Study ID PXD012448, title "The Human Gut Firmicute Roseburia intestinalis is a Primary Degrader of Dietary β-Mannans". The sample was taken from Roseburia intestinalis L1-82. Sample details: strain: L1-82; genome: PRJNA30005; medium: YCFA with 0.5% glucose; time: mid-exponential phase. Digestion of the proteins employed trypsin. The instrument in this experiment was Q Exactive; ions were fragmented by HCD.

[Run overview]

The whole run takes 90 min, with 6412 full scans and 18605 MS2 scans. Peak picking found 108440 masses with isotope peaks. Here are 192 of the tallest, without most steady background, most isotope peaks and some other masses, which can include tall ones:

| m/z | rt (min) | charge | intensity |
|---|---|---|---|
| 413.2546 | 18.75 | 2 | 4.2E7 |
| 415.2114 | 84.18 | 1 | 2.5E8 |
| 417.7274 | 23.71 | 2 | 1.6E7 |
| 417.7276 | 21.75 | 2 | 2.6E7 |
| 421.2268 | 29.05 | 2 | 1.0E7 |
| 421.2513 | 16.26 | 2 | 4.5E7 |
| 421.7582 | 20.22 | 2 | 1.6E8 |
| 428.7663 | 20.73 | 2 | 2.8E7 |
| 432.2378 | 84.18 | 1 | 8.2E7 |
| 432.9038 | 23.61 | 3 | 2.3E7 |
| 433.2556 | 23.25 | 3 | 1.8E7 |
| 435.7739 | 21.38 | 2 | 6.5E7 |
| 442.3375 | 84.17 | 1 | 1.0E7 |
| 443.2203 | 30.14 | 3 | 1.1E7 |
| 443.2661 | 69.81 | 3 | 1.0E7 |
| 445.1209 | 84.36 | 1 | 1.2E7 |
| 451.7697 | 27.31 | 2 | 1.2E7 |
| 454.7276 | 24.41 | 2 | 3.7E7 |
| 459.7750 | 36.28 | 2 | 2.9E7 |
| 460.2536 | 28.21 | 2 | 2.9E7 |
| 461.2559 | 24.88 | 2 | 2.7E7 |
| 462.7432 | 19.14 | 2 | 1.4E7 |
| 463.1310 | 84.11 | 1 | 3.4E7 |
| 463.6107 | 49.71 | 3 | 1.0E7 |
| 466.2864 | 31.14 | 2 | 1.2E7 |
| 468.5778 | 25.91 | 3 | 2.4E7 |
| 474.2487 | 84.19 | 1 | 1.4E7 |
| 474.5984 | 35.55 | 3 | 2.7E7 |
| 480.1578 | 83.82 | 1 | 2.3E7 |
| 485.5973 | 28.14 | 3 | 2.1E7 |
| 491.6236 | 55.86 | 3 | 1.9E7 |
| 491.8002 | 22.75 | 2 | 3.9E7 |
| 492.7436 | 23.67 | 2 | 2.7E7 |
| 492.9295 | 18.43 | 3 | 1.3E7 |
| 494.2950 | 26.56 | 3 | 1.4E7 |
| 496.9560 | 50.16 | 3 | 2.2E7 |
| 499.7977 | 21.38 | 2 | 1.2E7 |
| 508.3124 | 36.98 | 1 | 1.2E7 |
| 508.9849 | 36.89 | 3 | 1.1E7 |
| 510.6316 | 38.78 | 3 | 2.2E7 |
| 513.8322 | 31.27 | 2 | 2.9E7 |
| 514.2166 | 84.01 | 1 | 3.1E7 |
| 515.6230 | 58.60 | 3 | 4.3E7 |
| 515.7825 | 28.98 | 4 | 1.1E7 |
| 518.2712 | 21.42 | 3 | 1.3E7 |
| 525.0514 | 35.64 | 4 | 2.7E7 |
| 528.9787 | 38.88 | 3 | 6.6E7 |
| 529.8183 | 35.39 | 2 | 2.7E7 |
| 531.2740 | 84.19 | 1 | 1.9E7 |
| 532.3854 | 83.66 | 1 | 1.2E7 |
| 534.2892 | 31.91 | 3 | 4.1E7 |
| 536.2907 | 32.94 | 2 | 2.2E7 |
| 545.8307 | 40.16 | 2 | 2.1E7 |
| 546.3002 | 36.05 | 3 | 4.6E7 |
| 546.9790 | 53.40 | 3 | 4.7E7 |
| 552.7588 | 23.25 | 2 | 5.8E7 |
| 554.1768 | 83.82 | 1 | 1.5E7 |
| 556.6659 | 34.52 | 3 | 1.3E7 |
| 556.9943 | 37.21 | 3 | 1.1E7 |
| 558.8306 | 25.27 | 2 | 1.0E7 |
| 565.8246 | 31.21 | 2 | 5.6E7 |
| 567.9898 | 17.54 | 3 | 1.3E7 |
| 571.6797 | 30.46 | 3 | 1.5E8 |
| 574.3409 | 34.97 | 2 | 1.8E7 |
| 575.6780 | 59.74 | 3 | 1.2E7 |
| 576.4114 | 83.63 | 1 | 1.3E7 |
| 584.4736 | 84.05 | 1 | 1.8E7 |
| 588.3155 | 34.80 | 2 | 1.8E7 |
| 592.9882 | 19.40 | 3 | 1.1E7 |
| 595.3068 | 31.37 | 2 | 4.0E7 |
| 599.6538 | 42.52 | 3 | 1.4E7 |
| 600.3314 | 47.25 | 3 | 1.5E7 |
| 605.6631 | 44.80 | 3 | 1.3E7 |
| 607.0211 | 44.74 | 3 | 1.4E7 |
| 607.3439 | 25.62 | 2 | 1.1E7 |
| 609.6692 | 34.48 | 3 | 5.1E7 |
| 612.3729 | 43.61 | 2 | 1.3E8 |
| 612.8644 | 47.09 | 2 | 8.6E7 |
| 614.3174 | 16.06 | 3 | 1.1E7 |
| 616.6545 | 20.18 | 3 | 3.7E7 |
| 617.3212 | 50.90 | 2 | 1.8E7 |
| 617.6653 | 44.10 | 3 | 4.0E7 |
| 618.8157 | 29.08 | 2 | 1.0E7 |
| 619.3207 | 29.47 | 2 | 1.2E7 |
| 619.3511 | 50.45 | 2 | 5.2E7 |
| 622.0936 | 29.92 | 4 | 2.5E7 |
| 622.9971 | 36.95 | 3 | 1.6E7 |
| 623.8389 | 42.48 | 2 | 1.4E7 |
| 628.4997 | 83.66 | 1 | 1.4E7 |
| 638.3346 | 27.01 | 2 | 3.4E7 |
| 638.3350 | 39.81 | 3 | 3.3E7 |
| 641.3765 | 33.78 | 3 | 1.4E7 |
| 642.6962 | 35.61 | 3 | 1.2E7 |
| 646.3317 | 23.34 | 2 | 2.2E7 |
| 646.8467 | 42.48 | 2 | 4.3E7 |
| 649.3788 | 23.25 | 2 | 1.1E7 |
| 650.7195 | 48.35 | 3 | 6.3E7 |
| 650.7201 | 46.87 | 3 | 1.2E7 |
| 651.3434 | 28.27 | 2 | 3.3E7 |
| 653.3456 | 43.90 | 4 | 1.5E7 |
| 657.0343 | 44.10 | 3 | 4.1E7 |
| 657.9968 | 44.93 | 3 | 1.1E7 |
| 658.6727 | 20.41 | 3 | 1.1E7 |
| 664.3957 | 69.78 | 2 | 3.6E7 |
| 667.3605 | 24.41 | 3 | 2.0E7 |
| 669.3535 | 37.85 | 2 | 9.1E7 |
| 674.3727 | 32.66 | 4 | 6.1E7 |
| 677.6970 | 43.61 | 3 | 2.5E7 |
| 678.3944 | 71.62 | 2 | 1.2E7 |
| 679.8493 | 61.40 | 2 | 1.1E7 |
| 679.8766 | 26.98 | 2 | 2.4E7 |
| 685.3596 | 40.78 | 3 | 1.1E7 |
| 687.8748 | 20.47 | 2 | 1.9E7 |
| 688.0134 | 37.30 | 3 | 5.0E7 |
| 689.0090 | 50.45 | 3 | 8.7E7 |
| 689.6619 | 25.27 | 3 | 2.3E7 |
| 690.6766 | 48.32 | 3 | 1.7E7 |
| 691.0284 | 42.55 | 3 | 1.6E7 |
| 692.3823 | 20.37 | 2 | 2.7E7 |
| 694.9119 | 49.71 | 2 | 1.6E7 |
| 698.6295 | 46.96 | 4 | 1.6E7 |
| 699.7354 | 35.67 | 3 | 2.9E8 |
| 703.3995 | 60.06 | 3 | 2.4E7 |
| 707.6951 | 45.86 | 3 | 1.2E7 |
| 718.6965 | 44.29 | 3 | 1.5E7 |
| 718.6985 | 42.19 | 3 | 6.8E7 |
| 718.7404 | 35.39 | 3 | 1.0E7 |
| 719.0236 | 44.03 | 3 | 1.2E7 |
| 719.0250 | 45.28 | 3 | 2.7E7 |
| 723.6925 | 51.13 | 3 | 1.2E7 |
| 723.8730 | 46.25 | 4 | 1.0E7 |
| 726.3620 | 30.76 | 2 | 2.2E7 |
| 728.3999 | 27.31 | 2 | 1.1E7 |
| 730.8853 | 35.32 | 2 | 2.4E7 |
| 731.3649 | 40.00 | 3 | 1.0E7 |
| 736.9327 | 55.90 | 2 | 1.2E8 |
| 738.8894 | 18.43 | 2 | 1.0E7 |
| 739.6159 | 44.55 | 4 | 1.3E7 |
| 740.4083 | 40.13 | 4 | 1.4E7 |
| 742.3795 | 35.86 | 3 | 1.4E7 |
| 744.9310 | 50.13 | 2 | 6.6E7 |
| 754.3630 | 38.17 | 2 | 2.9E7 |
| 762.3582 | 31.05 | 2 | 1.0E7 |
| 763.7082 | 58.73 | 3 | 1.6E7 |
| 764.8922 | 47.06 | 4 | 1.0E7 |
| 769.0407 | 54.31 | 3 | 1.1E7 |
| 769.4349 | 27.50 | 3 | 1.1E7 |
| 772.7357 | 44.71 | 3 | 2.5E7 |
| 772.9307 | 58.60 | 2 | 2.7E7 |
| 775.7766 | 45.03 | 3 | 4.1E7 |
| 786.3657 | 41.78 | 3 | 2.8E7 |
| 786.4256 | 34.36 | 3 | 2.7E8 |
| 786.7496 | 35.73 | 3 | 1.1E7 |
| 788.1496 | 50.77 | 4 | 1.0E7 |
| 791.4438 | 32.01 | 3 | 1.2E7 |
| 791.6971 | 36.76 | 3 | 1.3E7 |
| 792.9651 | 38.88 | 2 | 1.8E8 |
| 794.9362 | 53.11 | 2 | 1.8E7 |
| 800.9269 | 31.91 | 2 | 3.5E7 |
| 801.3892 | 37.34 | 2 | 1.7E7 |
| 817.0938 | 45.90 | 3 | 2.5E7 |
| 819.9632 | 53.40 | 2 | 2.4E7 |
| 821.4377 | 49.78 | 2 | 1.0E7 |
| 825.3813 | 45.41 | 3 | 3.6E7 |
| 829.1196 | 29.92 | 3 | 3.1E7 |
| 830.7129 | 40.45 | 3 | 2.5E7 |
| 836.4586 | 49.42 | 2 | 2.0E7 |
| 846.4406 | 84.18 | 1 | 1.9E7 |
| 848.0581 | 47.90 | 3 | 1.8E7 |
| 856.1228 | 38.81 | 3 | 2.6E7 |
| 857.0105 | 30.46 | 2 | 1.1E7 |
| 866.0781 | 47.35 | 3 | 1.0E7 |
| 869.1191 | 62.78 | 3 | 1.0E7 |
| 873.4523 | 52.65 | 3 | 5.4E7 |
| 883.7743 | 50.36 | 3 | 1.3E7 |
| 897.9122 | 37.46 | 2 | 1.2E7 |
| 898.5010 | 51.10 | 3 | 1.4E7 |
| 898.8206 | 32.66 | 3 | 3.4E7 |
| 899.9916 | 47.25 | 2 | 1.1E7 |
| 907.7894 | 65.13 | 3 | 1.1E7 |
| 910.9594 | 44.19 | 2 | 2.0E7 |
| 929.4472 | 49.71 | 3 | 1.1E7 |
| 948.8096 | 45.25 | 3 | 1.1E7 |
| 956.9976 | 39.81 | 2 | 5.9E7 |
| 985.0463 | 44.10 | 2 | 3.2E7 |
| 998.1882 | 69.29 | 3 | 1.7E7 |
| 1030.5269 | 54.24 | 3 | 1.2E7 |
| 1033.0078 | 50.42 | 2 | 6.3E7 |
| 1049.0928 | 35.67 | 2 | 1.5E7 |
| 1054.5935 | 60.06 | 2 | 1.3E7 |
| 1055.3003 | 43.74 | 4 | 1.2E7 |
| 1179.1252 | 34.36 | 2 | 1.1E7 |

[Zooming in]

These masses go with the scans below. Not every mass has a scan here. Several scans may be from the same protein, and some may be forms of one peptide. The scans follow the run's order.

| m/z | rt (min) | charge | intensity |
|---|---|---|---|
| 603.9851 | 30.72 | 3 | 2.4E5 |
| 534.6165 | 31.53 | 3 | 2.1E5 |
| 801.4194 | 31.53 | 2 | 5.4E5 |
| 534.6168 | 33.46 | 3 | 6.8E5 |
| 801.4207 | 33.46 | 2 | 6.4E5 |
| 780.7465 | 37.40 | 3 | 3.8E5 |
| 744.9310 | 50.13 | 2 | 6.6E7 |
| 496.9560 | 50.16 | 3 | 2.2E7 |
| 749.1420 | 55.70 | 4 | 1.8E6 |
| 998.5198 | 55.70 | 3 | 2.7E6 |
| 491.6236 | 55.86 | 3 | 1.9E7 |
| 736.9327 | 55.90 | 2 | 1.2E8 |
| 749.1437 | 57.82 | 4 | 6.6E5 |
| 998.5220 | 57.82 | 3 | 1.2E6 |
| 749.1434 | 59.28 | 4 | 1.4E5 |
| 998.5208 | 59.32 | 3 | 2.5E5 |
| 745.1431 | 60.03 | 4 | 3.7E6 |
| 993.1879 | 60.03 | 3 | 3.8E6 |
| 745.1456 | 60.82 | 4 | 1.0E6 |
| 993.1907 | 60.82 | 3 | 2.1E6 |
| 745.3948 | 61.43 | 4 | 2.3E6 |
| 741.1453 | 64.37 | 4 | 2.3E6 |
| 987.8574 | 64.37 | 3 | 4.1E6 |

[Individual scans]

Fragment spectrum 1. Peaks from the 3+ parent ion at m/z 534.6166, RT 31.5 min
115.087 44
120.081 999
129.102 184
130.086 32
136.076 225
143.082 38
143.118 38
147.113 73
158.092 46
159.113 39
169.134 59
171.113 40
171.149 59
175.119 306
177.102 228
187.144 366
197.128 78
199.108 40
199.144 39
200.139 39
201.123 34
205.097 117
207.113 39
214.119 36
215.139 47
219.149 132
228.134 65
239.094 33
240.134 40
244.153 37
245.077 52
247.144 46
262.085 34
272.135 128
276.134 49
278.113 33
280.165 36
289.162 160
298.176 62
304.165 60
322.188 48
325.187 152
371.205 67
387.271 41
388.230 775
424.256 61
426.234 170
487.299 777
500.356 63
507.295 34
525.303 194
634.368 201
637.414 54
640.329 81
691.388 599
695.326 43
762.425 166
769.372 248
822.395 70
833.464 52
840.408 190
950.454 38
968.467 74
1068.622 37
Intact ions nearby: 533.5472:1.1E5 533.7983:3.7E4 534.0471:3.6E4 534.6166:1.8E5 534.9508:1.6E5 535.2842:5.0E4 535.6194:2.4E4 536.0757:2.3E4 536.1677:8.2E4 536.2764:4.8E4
Proposed peptides:
- TPVQVN[+0.9840]EAAGFVVNR [0.99]
Assignments: 120.08 is Imm-F, 487.30 is y4, 388.23 is y3, 691.39 is y6, 175.12 is y1, 769.37 is b7, 177.10 is int(GF-CO), 634.37 is y5, 525.30 is b5, 840.41 is b8, 426.23 is b4, 762.43 is y7, 289.16 is y2, 325.19 is int(PVQ), 219.15 is int(FV-CO), 272.14 is y2-NH3, 205.10 is int(GF), 640.33 is b6, 197.13 is int(PV), 968.47 is b10, 822.40 is b8-H2O, 371.21 is y3-NH3, 228.13 is int(VQ), 298.18 is b3, 424.26 is int(PVQV), 304.17 is int(GFV), 169.13 is int(PV-CO), 171.15 is int(VV-CO), 245.08 is int(N[+0.9840]E), 833.46 is y8, 276.13 is int(AGF), 247.14 is int(FV), 158.09 is y1-NH3, 115.09 is int(AA-CO), 199.11 is b2, 171.11 is a2, 199.14 is int(VV), 200.14 is int(VQ-CO), 143.08 is int(AA), 950.45 is b10-H2O, 244.15 is y4²⁺, 214.12 is int(VN), 280.17 is b3-H2O, 507.30 is b5-H2O

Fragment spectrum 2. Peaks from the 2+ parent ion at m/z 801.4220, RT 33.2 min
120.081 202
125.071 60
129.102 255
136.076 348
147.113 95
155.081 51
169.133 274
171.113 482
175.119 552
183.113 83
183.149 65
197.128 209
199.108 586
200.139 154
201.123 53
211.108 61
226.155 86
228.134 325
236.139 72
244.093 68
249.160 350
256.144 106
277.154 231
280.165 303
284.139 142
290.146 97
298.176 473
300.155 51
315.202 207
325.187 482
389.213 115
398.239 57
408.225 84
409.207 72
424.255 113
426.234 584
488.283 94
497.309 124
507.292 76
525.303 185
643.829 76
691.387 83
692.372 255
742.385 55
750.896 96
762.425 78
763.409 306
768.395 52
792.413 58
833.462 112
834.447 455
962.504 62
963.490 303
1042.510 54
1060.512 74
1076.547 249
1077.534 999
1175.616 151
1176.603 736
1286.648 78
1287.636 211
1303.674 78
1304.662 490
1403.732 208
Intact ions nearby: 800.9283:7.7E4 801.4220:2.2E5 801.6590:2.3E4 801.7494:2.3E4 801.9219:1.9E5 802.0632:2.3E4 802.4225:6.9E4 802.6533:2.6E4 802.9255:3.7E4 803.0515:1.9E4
The same neutral mass as scan 1, in a different charge state, but 2 min later. A modification may sit on another residue here, which would move the fragments between the two sites. Shared peaks include scan 1's b2, b3, b4, b5 and y1.
Proposed peptides:
- TPVQVNEAAGFVVN[+0.9840]R [0.99]
Assignments: 1077.53 is y10, 1176.60 is y11, 199.11 is b2, 426.23 is b4, 175.12 is y1, 1304.66 is y12, 325.19 is int(PVQ), 171.11 is a2, 298.18 is b3, 834.45 is y8, 228.13 is int(VQ), 763.41 is y7, 963.49 is y9, 280.17 is b3-H2O, 169.13 is int(PV-CO), 692.37 is y6, 1287.64 is y12-NH3, 197.13 is int(PV), 1403.73 is y13, 120.08 is Imm-F, 525.30 is b5, 200.14 is int(VQ-CO), 497.31 is a5, 389.21 is y3, 424.26 is int(PVQV), 290.15 is y2, 750.90 is y14²⁺, 488.28 is y4, 408.23 is b4-H2O, 1286.65 is y12-H2O, 507.29 is b5-H2O, 643.83 is y12-H2O²⁺, 1060.51 is y10-NH3, 409.21 is b4-NH3, 244.09 is int(NE), 792.41 is prec-H2O²⁺, 398.24 is a4, 742.39 is y14-NH3²⁺, 768.40 is b7

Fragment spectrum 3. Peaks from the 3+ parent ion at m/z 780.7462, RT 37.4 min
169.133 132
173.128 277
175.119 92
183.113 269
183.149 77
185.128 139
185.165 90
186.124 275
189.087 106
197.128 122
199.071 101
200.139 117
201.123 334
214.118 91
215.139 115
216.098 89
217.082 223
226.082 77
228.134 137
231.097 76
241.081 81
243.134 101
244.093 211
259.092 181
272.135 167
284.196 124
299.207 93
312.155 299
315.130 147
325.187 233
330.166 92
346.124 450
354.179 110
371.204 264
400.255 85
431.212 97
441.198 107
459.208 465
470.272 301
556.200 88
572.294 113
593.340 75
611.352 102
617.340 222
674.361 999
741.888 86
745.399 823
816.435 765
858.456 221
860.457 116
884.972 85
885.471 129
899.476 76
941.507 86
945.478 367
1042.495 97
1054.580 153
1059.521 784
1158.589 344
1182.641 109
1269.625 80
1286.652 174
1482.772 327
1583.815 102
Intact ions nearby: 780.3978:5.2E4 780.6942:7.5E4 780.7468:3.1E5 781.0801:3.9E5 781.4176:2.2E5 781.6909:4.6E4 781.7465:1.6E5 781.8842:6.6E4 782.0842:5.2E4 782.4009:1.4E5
Proposed peptides:
- ISEEIGKTPVQVNEAAGFVVN[-17.0265]R [0.75]
- anything else [0.25]
Assignments: 674.36 is y6, 745.40 is y7, 1059.52 is y10, 816.44 is y8, 459.21 is b4, 346.12 is int(SEE), 945.48 is y9, 1158.59 is y11, 201.12 is b2, 1482.77 is y14, 470.27 is y4, 312.16 is b3-H2O, 173.13 is a2, 186.12 is int(GK), 183.11 is b2-H2O, 371.20 is y3, 325.19 is int(PVQ), 217.08 is int(SE), 617.34 is y5, 858.46 is b8, 244.09 is int(NE), 259.09 is int(EE), 1286.65 is y12, 272.14 is y2, 1054.58 is b10, 315.13 is int(NEA), 228.13 is int(VQ), 169.13 is int(PV-CO), 885.47 is y17²⁺ M+1, 197.13 is int(PV), 200.14 is int(VQ-CO), 215.14 is int(EI-CO), 572.29 is b5, 354.18 is y3-NH3, 1182.64 is b11, 441.20 is b4-H2O, 189.09 is int(SE-CO), 1583.82 is y15, 243.13 is int(EI), 199.07 is int(SE-H2O), 431.21 is a4, 1042.50 is y10-NH3, 299.21 is int(IGK), 175.12 is y1, 330.17 is b3, 214.12 is int(VN), 216.10 is int(NE-CO), 741.89 is y14²⁺, 941.51 is y18²⁺, 400.26 is int(IGKT), 884.97 is y17²⁺, 241.08 is int(EE-H2O), 1269.63 is y12-NH3, 226.08 is int(NE-H2O), 231.10 is int(EE-CO)

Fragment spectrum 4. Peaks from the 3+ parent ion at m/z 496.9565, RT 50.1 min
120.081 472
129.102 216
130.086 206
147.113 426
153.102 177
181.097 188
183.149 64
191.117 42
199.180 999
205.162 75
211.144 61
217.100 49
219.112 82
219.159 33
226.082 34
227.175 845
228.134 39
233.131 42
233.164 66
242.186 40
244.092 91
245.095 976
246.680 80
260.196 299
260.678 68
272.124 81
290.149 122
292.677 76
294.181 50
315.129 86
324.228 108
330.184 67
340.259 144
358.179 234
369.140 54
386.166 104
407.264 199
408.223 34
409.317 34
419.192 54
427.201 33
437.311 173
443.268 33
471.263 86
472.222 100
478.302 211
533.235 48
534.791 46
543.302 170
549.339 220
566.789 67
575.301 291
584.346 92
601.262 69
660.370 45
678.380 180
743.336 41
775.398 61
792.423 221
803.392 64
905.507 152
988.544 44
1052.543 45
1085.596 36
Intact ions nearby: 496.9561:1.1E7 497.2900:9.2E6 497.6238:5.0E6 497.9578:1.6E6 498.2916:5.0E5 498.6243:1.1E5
Proposed peptides:
- ILIPM[+15.9949]INEAAFIK [0.99]
Assignments: 199.18 is a2, 245.10 is int(PM[+15.9949]), 227.18 is b2, 120.08 is Imm-F, 147.11 is y1, 260.20 is y2, 575.30 is y10²⁺, 358.18 is int(IPM[+15.9949]), 792.42 is y7, 549.34 is y5, 129.10 is y1-H2O, 478.30 is y4, 130.09 is y1-NH3, 407.26 is y3, 678.38 is y6, 437.31 is b4, 543.30 is y10-CH4SO²⁺, 905.51 is y8, 340.26 is b3, 290.15 is int(AAF), 324.23 is int(LIP), 386.17 is int(NEAA), 472.22 is int(PM[+15.9949]IN), 584.35 is b5, 244.09 is int(NE), 315.13 is int(NEA), 471.26 is int(LIPM[+15.9949]), 219.11 is int(AF), 272.12 is int(EAA), 601.26 is int(PM[+15.9949]INE), 566.79 is y10-NH3²⁺, 183.15 is int(IP-CO), 211.14 is int(IP), 775.40 is y7-NH3, 419.19 is int(EAAF), 217.10 is int(PM[+15.9949]-CO), 660.37 is y6-H2O, 1052.54 is y9, 988.54 is y9-CH4SO, 191.12 is int(AF-CO), 242.19 is y2-H2O, 228.13 is int(IN), 1085.60 is y10-CH4SO, 409.32 is a4, 226.08 is int(NE-H2O)

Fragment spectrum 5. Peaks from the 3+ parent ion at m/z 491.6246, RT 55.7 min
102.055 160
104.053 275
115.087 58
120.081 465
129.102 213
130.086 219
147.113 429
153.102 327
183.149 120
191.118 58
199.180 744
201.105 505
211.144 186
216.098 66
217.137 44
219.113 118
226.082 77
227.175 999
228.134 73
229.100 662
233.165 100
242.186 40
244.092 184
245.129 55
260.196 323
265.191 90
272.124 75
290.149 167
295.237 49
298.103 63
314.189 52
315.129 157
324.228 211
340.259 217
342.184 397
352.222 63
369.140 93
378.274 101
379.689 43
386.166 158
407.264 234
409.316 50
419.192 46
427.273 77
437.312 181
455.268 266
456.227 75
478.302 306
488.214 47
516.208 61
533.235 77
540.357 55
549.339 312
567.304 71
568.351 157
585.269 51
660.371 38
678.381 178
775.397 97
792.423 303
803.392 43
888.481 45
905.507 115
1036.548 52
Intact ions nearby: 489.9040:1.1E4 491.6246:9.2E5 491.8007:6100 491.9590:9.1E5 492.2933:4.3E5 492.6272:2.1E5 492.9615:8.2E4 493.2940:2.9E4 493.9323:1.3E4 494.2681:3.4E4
Compared with scan 4, this peptide measures about 16.00 Da lighter. Recurring here: that scan's y1, y2, y3, y4, y5, y6, y7 and y8. Shifted by that mass, divided by the ion's charge: scan 4's b5 to 568.35, y9 to 1036.55, y10²⁺ to 567.30.
Proposed peptides:
- ILIPMINEAAFIK [0.99]
Assignments: 227.18 is b2, 199.18 is a2, 229.10 is int(PM), 201.11 is int(PM-CO), 120.08 is Imm-F, 147.11 is y1, 342.18 is int(IPM), 260.20 is y2, 549.34 is y5, 478.30 is y4, 792.42 is y7, 104.05 is Imm-M, 455.27 is int(LIPM), 407.26 is y3, 130.09 is y1-NH3, 340.26 is b3, 129.10 is y1-H2O, 324.23 is int(LIP), 211.14 is int(IP), 244.09 is int(NE), 437.31 is b4, 678.38 is y6, 290.15 is int(AAF), 102.06 is Imm-E, 386.17 is int(NEAA), 315.13 is int(NEA), 568.35 is b5, 183.15 is int(IP-CO), 219.11 is int(AF), 905.51 is y8, 775.40 is y7-NH3, 226.08 is int(NE-H2O), 456.23 is int(PMIN), 272.12 is int(EAA), 228.13 is int(IN), 567.30 is y10²⁺, 216.10 is int(NE-CO), 191.12 is int(AF-CO), 540.36 is a5, 1036.55 is y9, 585.27 is int(PMINE), 409.32 is a4, 488.21 is int(MINE), 419.19 is int(EAAF), 888.48 is y8-NH3, 242.19 is y2-H2O, 660.37 is y6-H2O

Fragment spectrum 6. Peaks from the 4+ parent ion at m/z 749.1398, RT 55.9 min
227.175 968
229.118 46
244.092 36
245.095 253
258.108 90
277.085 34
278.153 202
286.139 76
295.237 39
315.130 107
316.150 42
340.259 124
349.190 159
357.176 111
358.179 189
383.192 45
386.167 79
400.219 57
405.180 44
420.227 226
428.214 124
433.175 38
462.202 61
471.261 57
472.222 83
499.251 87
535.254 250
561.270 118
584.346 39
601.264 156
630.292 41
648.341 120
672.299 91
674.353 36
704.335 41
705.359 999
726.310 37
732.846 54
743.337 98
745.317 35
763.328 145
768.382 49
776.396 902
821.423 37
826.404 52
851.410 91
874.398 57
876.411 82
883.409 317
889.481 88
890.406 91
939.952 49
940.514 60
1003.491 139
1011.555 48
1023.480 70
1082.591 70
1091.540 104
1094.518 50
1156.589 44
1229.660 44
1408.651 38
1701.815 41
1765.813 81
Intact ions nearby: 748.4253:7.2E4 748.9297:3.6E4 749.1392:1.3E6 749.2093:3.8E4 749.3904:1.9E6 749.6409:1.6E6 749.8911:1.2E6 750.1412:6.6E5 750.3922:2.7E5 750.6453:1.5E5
Compared with scan 4, the neutral mass is about 1504.68 Da heavier. The peaks in common include that scan's b2, b3 and b5.
Proposed peptides:
- ILIPM[+15.9949]INEAAFIKM[+15.9949]EGVSDIAGIDAAMK [0.99]
Assignments: 705.36 is y7, 227.18 is b2, 776.40 is y8, 245.10 is int(PM[+15.9949]), 535.25 is y5, 420.23 is y4, 278.15 is y2, 358.18 is int(IPM[+15.9949]), 349.19 is y3, 601.26 is int(PM[+15.9949]INE), 428.21 is int(INEA), 340.26 is b3, 648.34 is y6, 357.18 is int(INE), 315.13 is int(NEA), 1091.54 is y11, 672.30 is int(PM[+15.9949]INEA), 258.11 is int(DAA), 889.48 is y9, 472.22 is int(PM[+15.9949]IN), 386.17 is int(NEAA), 286.14 is int(EGV), 1082.59 is b10, 462.20 is int(KM[+15.9949]EG), 940.51 is b8, 471.26 is int(LIPM[+15.9949]), 826.40 is y16²⁺, 1011.56 is b9, 229.12 is int(DI), 405.18 is int(KM[+15.9949]E), 1229.66 is b11, 316.15 is int(SDI), 584.35 is b5, 433.18 is int(M[+15.9949]EGV), 244.09 is int(NE), 277.09 is int(M[+15.9949]E)

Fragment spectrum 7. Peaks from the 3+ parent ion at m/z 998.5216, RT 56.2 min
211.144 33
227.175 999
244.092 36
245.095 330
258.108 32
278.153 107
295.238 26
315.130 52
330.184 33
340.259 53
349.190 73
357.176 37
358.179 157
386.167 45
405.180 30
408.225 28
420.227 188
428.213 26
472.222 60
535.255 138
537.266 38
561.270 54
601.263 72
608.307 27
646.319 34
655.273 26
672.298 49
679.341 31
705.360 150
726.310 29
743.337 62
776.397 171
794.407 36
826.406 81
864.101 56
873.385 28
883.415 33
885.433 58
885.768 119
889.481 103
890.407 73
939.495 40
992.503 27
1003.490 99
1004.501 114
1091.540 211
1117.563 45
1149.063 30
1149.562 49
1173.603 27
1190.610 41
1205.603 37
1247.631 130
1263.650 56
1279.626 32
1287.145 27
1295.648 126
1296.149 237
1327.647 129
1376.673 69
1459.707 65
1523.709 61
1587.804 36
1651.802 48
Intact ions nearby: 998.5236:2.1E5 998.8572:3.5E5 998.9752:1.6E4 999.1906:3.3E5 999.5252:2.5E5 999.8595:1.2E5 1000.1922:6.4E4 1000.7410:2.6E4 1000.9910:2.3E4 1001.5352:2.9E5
Same neutral mass as scan 6, at another charge and at about the same time. Recurring here: that scan's y3, y4, y5, y7, y8, y9, y11 and y16²⁺.
Proposed peptides:
- ILIPM[+15.9949]INEAAFIKM[+15.9949]EGVSDIAGIDAAMK [0.99]
Assignments: 227.18 is b2, 245.10 is int(PM[+15.9949]), 1296.15 is y25-CH4SO²⁺ M+1, 1091.54 is y11, 420.23 is y4, 776.40 is y8, 358.18 is int(IPM[+15.9949]), 705.36 is y7, 535.26 is y5, 1247.63 is y13, 1327.65 is y25²⁺, 1295.65 is y25-CH4SO²⁺, 885.77 is y25³⁺ M+1, 1004.50 is y10, 278.15 is y2, 889.48 is y9, 826.41 is y16²⁺, 349.19 is y3, 601.26 is int(PM[+15.9949]INE), 1376.67 is y14, 1459.71 is y15-CH4SO, 1523.71 is y15, 472.22 is int(PM[+15.9949]IN), 885.43 is y25³⁺, 340.26 is b3, 315.13 is int(NEA), 672.30 is int(PM[+15.9949]INEA), 1149.56 is y22²⁺ M+1, 1651.80 is y16, 386.17 is int(NEAA), 1190.61 is y12, 537.27 is y11-H2O²⁺, 357.18 is int(INE), 1205.60 is y23²⁺, 244.09 is int(NE), 1587.80 is y16-CH4SO, 794.41 is y16-CH4SO²⁺, 211.14 is int(IP), 258.11 is int(DAA), 1149.06 is y22²⁺, 405.18 is int(KM[+15.9949]E), 1173.60 is b22²⁺, 428.21 is int(INEA)

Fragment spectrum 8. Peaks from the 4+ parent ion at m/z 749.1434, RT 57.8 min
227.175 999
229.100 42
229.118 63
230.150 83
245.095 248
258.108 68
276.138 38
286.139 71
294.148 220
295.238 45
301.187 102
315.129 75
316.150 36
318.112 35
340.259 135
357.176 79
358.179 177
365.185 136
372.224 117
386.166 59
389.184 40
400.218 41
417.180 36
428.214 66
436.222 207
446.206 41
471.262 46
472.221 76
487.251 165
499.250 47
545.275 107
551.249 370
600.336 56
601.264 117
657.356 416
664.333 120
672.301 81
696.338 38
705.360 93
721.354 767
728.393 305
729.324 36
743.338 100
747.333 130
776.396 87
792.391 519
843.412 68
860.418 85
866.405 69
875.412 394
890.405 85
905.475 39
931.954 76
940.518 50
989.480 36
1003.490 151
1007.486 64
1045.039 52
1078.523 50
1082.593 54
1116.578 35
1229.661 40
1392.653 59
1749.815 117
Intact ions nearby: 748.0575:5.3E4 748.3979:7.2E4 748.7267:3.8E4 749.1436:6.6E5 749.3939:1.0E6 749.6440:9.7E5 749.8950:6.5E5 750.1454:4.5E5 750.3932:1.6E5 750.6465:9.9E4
Same precursor as scan 6, but 2 min later. A modification may sit on another residue here, which would move the fragments between the two sites. Recurring here: that scan's b2, b3, b8, b10 and b11.
Proposed peptides:
- ILIPM[+15.9949]INEAAFIKMEGVSDIAGIDAAM[+15.9949]K [0.99]
Assignments: 227.18 is b2, 721.35 is y7, 792.39 is y8, 657.36 is y7-CH4SO, 551.25 is y5, 728.39 is y8-CH4SO, 245.10 is int(PM[+15.9949]), 294.15 is y2, 436.22 is y4, 358.18 is int(IPM[+15.9949]), 487.25 is y5-CH4SO, 365.19 is y3, 340.26 is b3, 664.33 is y6, 601.26 is int(PM[+15.9949]INE), 372.22 is y4-CH4SO, 301.19 is y3-CH4SO, 230.15 is y2-CH4SO, 672.30 is int(PM[+15.9949]INEA), 357.18 is int(INE), 472.22 is int(PM[+15.9949]IN), 315.13 is int(NEA), 286.14 is int(EGV), 258.11 is int(DAA), 428.21 is int(INEA), 229.12 is int(DI), 1392.65 is y14, 386.17 is int(NEAA), 600.34 is y6-CH4SO, 1082.59 is b10, 1045.04 is b19²⁺, 940.52 is b8, 471.26 is int(LIPM[+15.9949]), 446.21 is int(KMEG), 1229.66 is b11, 389.18 is int(KME), 905.48 is y9, 276.14 is y2-H2O, 417.18 is int(MEGV), 316.15 is int(SDI), 318.11 is int(MEG)

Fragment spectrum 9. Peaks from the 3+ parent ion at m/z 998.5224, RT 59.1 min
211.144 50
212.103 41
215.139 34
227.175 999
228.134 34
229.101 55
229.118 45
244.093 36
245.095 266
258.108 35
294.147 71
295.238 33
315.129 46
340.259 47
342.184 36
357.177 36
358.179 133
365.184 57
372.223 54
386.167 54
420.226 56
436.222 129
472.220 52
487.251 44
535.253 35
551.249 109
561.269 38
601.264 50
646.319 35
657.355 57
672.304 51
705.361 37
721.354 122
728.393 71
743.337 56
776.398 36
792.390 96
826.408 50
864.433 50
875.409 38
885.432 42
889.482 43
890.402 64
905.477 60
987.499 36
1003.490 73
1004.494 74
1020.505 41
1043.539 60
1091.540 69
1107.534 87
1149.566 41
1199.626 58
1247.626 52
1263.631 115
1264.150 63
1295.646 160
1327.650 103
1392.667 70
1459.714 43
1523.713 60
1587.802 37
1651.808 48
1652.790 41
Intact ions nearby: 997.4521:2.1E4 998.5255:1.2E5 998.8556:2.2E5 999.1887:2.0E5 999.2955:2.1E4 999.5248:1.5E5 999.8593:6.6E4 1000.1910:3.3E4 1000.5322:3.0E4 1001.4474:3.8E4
The same neutral mass as scan 8, at another charge. Recurring here: that scan's y2, y3, y4, y5, y7, y8, y9 and y14.
Proposed peptides:
- ILIPM[+15.9949]INEAAFIKMEGVSDIAGIDAAM[+15.9949]K [0.99]
Assignments: 227.18 is b2, 245.10 is int(PM[+15.9949]), 1295.65 is y25-CH4SO²⁺, 358.18 is int(IPM[+15.9949]), 436.22 is y4, 721.35 is y7, 1263.63 is y13, 551.25 is y5, 1327.65 is y25²⁺, 792.39 is y8, 1107.53 is y11, 294.15 is y2, 728.39 is y8-CH4SO, 1392.67 is y14, 1523.71 is y15, 905.48 is y9, 1043.54 is y11-CH4SO, 1199.63 is y13-CH4SO, 657.36 is y7-CH4SO, 365.18 is y3, 372.22 is y4-CH4SO, 386.17 is int(NEAA), 472.22 is int(PM[+15.9949]IN), 672.30 is int(PM[+15.9949]INEA), 601.26 is int(PM[+15.9949]INE), 826.41 is y16²⁺, 211.14 is int(IP), 1651.81 is y16, 340.26 is b3, 315.13 is int(NEA), 229.12 is int(DI), 487.25 is y5-CH4SO, 1459.71 is y15-CH4SO, 885.43 is y25³⁺, 1020.51 is y10, 1587.80 is y16-CH4SO, 244.09 is int(NE), 357.18 is int(INE), 258.11 is int(DAA), 646.32 is y6-H2O, 228.13 is int(IN)

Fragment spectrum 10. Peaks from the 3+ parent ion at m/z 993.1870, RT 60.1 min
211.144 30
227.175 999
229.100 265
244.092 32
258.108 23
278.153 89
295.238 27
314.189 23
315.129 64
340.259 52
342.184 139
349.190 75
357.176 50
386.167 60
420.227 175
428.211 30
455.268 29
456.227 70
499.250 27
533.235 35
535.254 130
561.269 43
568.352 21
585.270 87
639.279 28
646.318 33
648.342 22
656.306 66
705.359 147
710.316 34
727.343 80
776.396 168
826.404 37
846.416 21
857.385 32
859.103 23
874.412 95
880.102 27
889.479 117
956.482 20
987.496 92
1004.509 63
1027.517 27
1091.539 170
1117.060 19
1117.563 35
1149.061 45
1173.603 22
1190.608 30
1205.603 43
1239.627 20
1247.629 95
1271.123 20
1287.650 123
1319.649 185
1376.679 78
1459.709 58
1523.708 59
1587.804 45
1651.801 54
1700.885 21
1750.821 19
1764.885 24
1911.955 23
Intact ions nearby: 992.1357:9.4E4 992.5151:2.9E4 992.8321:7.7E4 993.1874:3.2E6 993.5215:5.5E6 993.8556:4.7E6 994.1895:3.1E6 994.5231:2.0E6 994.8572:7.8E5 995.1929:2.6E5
Compared with scan 6, the neutral mass is about 15.99 Da lighter. Shared peaks include scan 6's y4, y5, y6, y7, y8, y9, y11 and y16²⁺. Moved by the same mass: scan 6's b5 to 568.35.
Proposed peptides:
- ILIPMINEAAFIKM[+15.9949]EGVSDIAGIDAAMK [0.99]
Assignments: 227.18 is b2, 229.10 is int(PM), 1319.65 is y25²⁺, 420.23 is y4, 1091.54 is y11, 776.40 is y8, 705.36 is y7, 342.18 is int(IPM), 535.25 is y5, 1287.65 is y25-CH4SO²⁺, 889.48 is y9, 1247.63 is y13, 278.15 is y2, 585.27 is int(PMINE), 1376.68 is y14, 349.19 is y3, 456.23 is int(PMIN), 656.31 is int(PMINEA), 315.13 is int(NEA), 1004.51 is y10, 386.17 is int(NEAA), 1523.71 is y15, 1459.71 is y15-CH4SO, 1651.80 is y16, 340.26 is b3, 357.18 is int(INE), 1587.80 is y16-CH4SO, 1149.06 is y22²⁺, 1205.60 is y23²⁺, 826.40 is y16²⁺, 1117.56 is y22-CH4SO²⁺ M+1, 244.09 is int(NE), 211.14 is int(IP), 428.21 is int(INEA), 1190.61 is y12, 455.27 is int(LIPM), 1027.52 is y20²⁺, 880.10 is y25³⁺, 1764.89 is y17, 258.11 is int(DAA), 1911.96 is y18, 648.34 is y6, 1173.60 is y23-CH4SO²⁺, 1700.89 is y17-CH4SO, 568.35 is b5, 1271.12 is y24²⁺, 956.48 is y18²⁺, 1117.06 is y22-CH4SO²⁺

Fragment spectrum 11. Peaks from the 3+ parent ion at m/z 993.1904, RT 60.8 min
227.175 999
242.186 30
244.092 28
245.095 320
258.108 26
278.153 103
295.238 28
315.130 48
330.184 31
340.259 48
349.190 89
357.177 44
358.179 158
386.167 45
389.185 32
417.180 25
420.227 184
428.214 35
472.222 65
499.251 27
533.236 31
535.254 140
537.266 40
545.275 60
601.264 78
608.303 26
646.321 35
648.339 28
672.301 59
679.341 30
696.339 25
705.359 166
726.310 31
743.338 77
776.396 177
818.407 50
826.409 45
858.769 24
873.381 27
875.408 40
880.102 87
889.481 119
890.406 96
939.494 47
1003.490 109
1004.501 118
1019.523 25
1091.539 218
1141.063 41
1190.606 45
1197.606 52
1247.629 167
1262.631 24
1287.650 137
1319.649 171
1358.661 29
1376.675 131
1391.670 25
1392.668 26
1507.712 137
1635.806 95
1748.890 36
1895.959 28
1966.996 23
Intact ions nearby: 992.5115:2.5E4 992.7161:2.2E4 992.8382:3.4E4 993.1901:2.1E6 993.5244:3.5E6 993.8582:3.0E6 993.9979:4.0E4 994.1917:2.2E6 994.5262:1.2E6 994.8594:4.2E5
The same precursor as scan 10. A modification may sit on another residue here, which would move the fragments between the two sites. Shared peaks include scan 10's y9, y10, y11, y12, y13, y14, y25²⁺ and y25³⁺.
Proposed peptides:
- ILIPM[+15.9949]INEAAFIKMEGVSDIAGIDAAMK [0.99]
Assignments: 227.18 is b2, 245.10 is int(PM[+15.9949]), 1091.54 is y11, 420.23 is y4, 776.40 is y8, 1319.65 is y25²⁺, 1247.63 is y13, 705.36 is y7, 358.18 is int(IPM[+15.9949]), 535.25 is y5, 1287.65 is y25-CH4SO²⁺, 1507.71 is y15, 1376.68 is y14, 889.48 is y9, 1004.50 is y10, 278.15 is y2, 1635.81 is y16, 349.19 is y3, 880.10 is y25³⁺, 601.26 is int(PM[+15.9949]INE), 472.22 is int(PM[+15.9949]IN), 672.30 is int(PM[+15.9949]INEA), 1197.61 is y23²⁺, 818.41 is y16²⁺, 315.13 is int(NEA), 340.26 is b3, 1190.61 is y12, 386.17 is int(NEAA), 357.18 is int(INE), 1141.06 is y22²⁺, 537.27 is y11-H2O²⁺, 1748.89 is y17, 428.21 is int(INEA), 389.19 is int(KME), 242.19 is int(IK), 1358.66 is y14-H2O, 244.09 is int(NE), 648.34 is y6, 1895.96 is y18, 258.11 is int(DAA), 417.18 is int(MEGV), 1019.52 is y20²⁺, 1967.00 is y19

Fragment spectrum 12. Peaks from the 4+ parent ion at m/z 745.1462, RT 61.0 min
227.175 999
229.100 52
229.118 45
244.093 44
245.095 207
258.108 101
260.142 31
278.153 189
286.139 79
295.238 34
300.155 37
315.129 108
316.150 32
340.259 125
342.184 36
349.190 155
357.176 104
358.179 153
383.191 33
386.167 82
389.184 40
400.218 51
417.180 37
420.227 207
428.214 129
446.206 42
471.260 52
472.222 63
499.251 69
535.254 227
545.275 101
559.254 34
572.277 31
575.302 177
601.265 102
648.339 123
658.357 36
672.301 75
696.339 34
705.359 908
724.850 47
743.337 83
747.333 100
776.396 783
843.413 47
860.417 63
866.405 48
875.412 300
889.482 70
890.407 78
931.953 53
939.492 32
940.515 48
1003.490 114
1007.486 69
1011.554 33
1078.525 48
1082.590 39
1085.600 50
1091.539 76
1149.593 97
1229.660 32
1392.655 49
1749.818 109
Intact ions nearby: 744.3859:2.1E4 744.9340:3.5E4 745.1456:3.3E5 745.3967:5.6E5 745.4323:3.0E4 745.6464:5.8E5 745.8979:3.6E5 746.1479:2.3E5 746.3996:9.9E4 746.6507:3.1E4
The same neutral mass as scan 11, in a different charge state and at about the same time. The peaks in common include scan 11's y3, y4, y5, y6, y7, y8, y9 and y11.
Proposed peptides:
- ILIPM[+15.9949]INEAAFIKMEGVSDIAGIDAAMK [0.99]
Assignments: 227.18 is b2, 705.36 is y7, 776.40 is y8, 535.25 is y5, 420.23 is y4, 245.10 is int(PM[+15.9949]), 278.15 is y2, 349.19 is y3, 358.18 is int(IPM[+15.9949]), 428.21 is int(INEA), 340.26 is b3, 648.34 is y6, 315.13 is int(NEA), 357.18 is int(INE), 601.27 is int(PM[+15.9949]INE), 258.11 is int(DAA), 386.17 is int(NEAA), 286.14 is int(EGV), 1091.54 is y11, 672.30 is int(PM[+15.9949]INEA), 889.48 is y9, 472.22 is int(PM[+15.9949]IN), 471.26 is int(LIPM[+15.9949]), 940.52 is b8, 229.12 is int(DI), 244.09 is int(NE), 446.21 is int(KMEG), 389.18 is int(KME), 1082.59 is b10, 417.18 is int(MEGV), 300.16 is int(DIA), 1011.55 is b9, 316.15 is int(SDI), 1229.66 is b11, 260.14 is y2-H2O

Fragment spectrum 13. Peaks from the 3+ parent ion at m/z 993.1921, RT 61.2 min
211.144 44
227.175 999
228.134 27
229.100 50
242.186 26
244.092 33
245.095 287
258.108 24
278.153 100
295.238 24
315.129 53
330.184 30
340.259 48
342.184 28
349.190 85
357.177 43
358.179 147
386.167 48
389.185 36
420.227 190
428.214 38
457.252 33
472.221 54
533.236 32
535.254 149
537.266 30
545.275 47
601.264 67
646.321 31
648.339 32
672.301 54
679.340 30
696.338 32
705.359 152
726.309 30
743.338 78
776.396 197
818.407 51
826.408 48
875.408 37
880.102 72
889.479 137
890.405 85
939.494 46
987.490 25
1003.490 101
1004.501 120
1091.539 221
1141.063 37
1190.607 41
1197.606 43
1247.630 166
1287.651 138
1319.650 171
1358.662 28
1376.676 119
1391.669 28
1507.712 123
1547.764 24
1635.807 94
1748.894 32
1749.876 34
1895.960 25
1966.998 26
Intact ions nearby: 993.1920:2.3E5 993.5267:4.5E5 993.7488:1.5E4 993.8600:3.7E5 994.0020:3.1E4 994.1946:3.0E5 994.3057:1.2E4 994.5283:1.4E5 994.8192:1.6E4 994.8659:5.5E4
The same neutral mass as scan 12, at another charge and at about the same time. Recurring here: scan 12's y3, y4, y5, y6, y7, y8, y9 and y11.
Proposed peptides:
- ILIPM[+15.9949]INEAAFIKMEGVSDIAGIDAAMK [0.99]
Assignments: 227.18 is b2, 245.10 is int(PM[+15.9949]), 1091.54 is y11, 776.40 is y8, 420.23 is y4, 1319.65 is y25²⁺, 1247.63 is y13, 705.36 is y7, 535.25 is y5, 358.18 is int(IPM[+15.9949]), 1287.65 is y25-CH4SO²⁺, 889.48 is y9, 1507.71 is y15, 1004.50 is y10, 1376.68 is y14, 278.15 is y2, 1635.81 is y16, 349.19 is y3, 880.10 is y25³⁺, 601.26 is int(PM[+15.9949]INE), 672.30 is int(PM[+15.9949]INEA), 472.22 is int(PM[+15.9949]IN), 315.13 is int(NEA), 818.41 is y16²⁺, 340.26 is b3, 386.17 is int(NEAA), 211.14 is int(IP), 1197.61 is y23²⁺, 357.18 is int(INE), 1190.61 is y12, 428.21 is int(INEA), 1141.06 is y22²⁺, 389.19 is int(KME), 244.09 is int(NE), 648.34 is y6, 1748.89 is y17, 537.27 is y11-H2O²⁺, 1358.66 is y14-H2O, 228.13 is int(IN), 242.19 is int(IK), 1967.00 is y19, 987.49 is y10-NH3, 1895.96 is y18, 258.11 is int(DAA)

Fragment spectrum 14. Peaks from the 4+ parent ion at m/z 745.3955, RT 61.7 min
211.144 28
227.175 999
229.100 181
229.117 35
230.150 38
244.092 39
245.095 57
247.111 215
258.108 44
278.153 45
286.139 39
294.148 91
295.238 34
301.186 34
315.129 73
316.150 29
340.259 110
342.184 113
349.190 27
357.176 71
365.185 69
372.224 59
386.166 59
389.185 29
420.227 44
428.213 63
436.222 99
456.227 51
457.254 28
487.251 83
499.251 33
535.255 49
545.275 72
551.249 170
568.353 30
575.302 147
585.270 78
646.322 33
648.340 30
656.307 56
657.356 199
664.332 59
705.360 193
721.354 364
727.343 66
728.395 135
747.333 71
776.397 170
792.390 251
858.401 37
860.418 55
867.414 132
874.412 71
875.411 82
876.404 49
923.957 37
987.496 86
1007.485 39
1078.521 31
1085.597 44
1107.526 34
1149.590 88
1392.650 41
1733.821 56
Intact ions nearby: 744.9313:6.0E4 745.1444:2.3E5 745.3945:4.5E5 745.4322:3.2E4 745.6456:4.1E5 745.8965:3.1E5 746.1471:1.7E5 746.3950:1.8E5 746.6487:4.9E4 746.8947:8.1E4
Proposed peptides:
- ILIPMINEAAFIKMEGVSDIAGIDAAM[+15.9949]K selected as M+1 [0.85]
- anything else [0.15]
Assignments: 227.18 is b2, 721.35 is y7, 792.39 is y8, 657.36 is y7-CH4SO, 229.10 is int(PM), 551.25 is y5, 728.40 is y8-CH4SO, 342.18 is int(IPM), 340.26 is b3, 436.22 is y4, 294.15 is y2, 487.25 is y5-CH4SO, 585.27 is int(PMINE), 315.13 is int(NEA), 357.18 is int(INE), 365.19 is y3, 428.21 is int(INEA), 386.17 is int(NEAA), 664.33 is y6, 372.22 is y4-CH4SO, 656.31 is int(PMINEA), 456.23 is int(PMIN), 258.11 is int(DAA), 244.09 is int(NE), 286.14 is int(EGV), 230.15 is y2-CH4SO, 229.12 is int(DI), 301.19 is y3-CH4SO, 1107.53 is y11, 646.32 is y6-H2O, 568.35 is b5, 389.19 is int(KME), 316.15 is int(SDI), 211.14 is int(IP)

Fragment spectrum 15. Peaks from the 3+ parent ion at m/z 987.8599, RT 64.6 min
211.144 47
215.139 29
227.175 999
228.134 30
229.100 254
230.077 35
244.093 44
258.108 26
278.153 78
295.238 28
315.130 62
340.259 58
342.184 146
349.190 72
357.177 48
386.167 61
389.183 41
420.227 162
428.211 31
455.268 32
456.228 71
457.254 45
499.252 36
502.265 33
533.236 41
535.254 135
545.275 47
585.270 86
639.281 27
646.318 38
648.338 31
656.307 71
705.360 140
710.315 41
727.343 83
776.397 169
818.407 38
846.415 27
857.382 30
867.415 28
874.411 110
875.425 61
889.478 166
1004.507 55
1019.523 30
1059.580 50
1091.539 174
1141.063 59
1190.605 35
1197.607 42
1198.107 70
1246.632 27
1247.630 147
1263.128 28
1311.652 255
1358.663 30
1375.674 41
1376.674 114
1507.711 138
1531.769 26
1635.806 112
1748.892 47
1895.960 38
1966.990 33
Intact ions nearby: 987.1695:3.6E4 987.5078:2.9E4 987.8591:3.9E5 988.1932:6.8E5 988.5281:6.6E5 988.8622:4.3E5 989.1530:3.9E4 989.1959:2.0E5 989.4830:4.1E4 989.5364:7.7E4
Relative to scan 10, this peptide measures about 15.98 Da lighter. Shared peaks include that scan's y7, y8, y9, y10, y11, y12, y13 and y14. Moved by the same mass, divided by the ion's charge: that scan's y15 to 1507.71, y16 to 1635.81, y16²⁺ to 818.41, y17 to 1748.89, y18 to 1895.96.
Proposed peptides:
- ILIPMINEAAFIKMEGVSDIAGIDAAMK [0.99]
Assignments: 227.18 is b2, 1311.65 is y25²⁺, 229.10 is int(PM), 1091.54 is y11, 776.40 is y8, 889.48 is y9, 420.23 is y4, 1247.63 is y13, 342.18 is int(IPM), 705.36 is y7, 1507.71 is y15, 535.25 is y5, 1376.67 is y14, 1635.81 is y16, 585.27 is int(PMINE), 278.15 is y2, 349.19 is y3, 456.23 is int(PMIN), 656.31 is int(PMINEA), 1198.11 is y23²⁺ M+1, 315.13 is int(NEA), 386.17 is int(NEAA), 1141.06 is y22²⁺, 340.26 is b3, 1004.51 is y10, 357.18 is int(INE), 211.14 is int(IP), 1748.89 is y17, 244.09 is int(NE), 1197.61 is y23²⁺, 389.18 is int(KME), 818.41 is y16²⁺, 1895.96 is y18, 1190.61 is y12, 502.27 is int(IKME), 1966.99 is y19, 455.27 is int(LIPM), 428.21 is int(INEA), 648.34 is y6, 1019.52 is y20²⁺, 1358.66 is y14-H2O, 228.13 is int(IN), 1263.13 is y24²⁺, 258.11 is int(DAA)

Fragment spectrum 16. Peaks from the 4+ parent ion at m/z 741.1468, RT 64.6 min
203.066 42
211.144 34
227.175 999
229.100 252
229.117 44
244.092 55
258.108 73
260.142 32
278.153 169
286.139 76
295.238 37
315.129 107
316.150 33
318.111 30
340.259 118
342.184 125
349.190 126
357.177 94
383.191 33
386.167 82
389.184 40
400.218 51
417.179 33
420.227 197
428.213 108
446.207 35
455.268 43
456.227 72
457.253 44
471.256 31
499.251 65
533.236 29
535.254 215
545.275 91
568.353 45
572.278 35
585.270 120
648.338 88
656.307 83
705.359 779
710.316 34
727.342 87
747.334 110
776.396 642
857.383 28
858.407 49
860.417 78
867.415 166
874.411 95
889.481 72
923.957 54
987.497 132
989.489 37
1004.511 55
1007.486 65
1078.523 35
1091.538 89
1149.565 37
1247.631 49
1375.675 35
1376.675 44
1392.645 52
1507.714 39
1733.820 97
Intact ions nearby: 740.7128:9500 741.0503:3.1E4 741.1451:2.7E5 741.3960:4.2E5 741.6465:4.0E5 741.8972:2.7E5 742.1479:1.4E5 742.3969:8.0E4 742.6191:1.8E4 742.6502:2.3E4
Same neutral mass as scan 15, in a different charge state and at about the same time. The peaks in common include that scan's y7, y8, y9, y10, y11, y13, y14 and y15.
Proposed peptides:
- ILIPMINEAAFIKMEGVSDIAGIDAAMK [0.99]
Assignments: 227.18 is b2, 705.36 is y7, 776.40 is y8, 229.10 is int(PM), 535.25 is y5, 420.23 is y4, 278.15 is y2, 349.19 is y3, 342.18 is int(IPM), 585.27 is int(PMINE), 340.26 is b3, 428.21 is int(INEA), 315.13 is int(NEA), 357.18 is int(INE), 1091.54 is y11, 648.34 is y6, 656.31 is int(PMINEA), 386.17 is int(NEAA), 286.14 is int(EGV), 258.11 is int(DAA), 456.23 is int(PMIN), 889.48 is y9, 244.09 is int(NE), 1004.51 is y10, 1247.63 is y13, 568.35 is b5, 1376.68 is y14, 229.12 is int(DI), 455.27 is int(LIPM), 203.07 is int(SD), 389.18 is int(KME), 1507.71 is y15, 446.21 is int(KMEG), 211.14 is int(IP), 417.18 is int(MEGV), 316.15 is int(SDI), 260.14 is y2-H2O, 318.11 is int(MEG)

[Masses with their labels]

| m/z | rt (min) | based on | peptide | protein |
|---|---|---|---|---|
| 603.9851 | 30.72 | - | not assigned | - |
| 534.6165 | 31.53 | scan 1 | TPVQVN[+0.9840]EAAGFVVNR | hbd |
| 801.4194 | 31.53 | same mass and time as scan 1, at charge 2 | TPVQVN[+0.9840]EAAGFVVNR | hbd |
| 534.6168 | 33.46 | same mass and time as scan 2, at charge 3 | TPVQVNEAAGFVVN[+0.9840]R | hbd |
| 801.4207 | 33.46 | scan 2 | TPVQVNEAAGFVVN[+0.9840]R | hbd |
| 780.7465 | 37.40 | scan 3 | ISEEIGKTPVQVNEAAGFVVN[-17.0265]R (uncertain) | hbd, if the peptide is right |
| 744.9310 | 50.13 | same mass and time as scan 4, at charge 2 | ILIPM[+15.9949]INEAAFIK | hbd |
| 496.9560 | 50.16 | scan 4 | ILIPM[+15.9949]INEAAFIK | hbd |
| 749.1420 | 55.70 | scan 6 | ILIPM[+15.9949]INEAAFIKM[+15.9949]EGVSDIAGIDAAMK | hbd |
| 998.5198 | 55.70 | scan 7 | ILIPM[+15.9949]INEAAFIKM[+15.9949]EGVSDIAGIDAAMK | hbd |
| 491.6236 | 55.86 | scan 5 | ILIPMINEAAFIK | hbd |
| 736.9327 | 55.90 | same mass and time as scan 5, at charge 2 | ILIPMINEAAFIK | hbd |
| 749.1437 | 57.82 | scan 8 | ILIPM[+15.9949]INEAAFIKMEGVSDIAGIDAAM[+15.9949]K | hbd |
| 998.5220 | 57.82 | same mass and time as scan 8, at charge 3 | ILIPM[+15.9949]INEAAFIKMEGVSDIAGIDAAM[+15.9949]K | hbd |
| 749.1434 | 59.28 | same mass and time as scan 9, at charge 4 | ILIPM[+15.9949]INEAAFIKMEGVSDIAGIDAAM[+15.9949]K | hbd |
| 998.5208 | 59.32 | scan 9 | ILIPM[+15.9949]INEAAFIKMEGVSDIAGIDAAM[+15.9949]K | hbd |
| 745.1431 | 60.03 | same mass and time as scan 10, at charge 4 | ILIPMINEAAFIKM[+15.9949]EGVSDIAGIDAAMK | hbd |
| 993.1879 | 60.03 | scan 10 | ILIPMINEAAFIKM[+15.9949]EGVSDIAGIDAAMK | hbd |
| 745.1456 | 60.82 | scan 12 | ILIPM[+15.9949]INEAAFIKMEGVSDIAGIDAAMK | hbd |
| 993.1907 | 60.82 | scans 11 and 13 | ILIPM[+15.9949]INEAAFIKMEGVSDIAGIDAAMK | hbd |
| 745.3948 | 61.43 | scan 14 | ILIPMINEAAFIKMEGVSDIAGIDAAM[+15.9949]K selected as M+1 | hbd |
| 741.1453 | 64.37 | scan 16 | ILIPMINEAAFIKMEGVSDIAGIDAAMK | hbd |
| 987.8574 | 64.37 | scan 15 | ILIPMINEAAFIKMEGVSDIAGIDAAMK | hbd |

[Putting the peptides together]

- Scans 1, 2, 4, 5, 6, 7, 8, 9, 10, 11, 12, 13, 14, 15 and 16: 3 peptides of 3-hydroxybutyryl-CoA dehydrogenase (hbd, A0AAQ2UA55). These scans cover residues 173-215 of its 290 residues. Scan 3 may belong here too.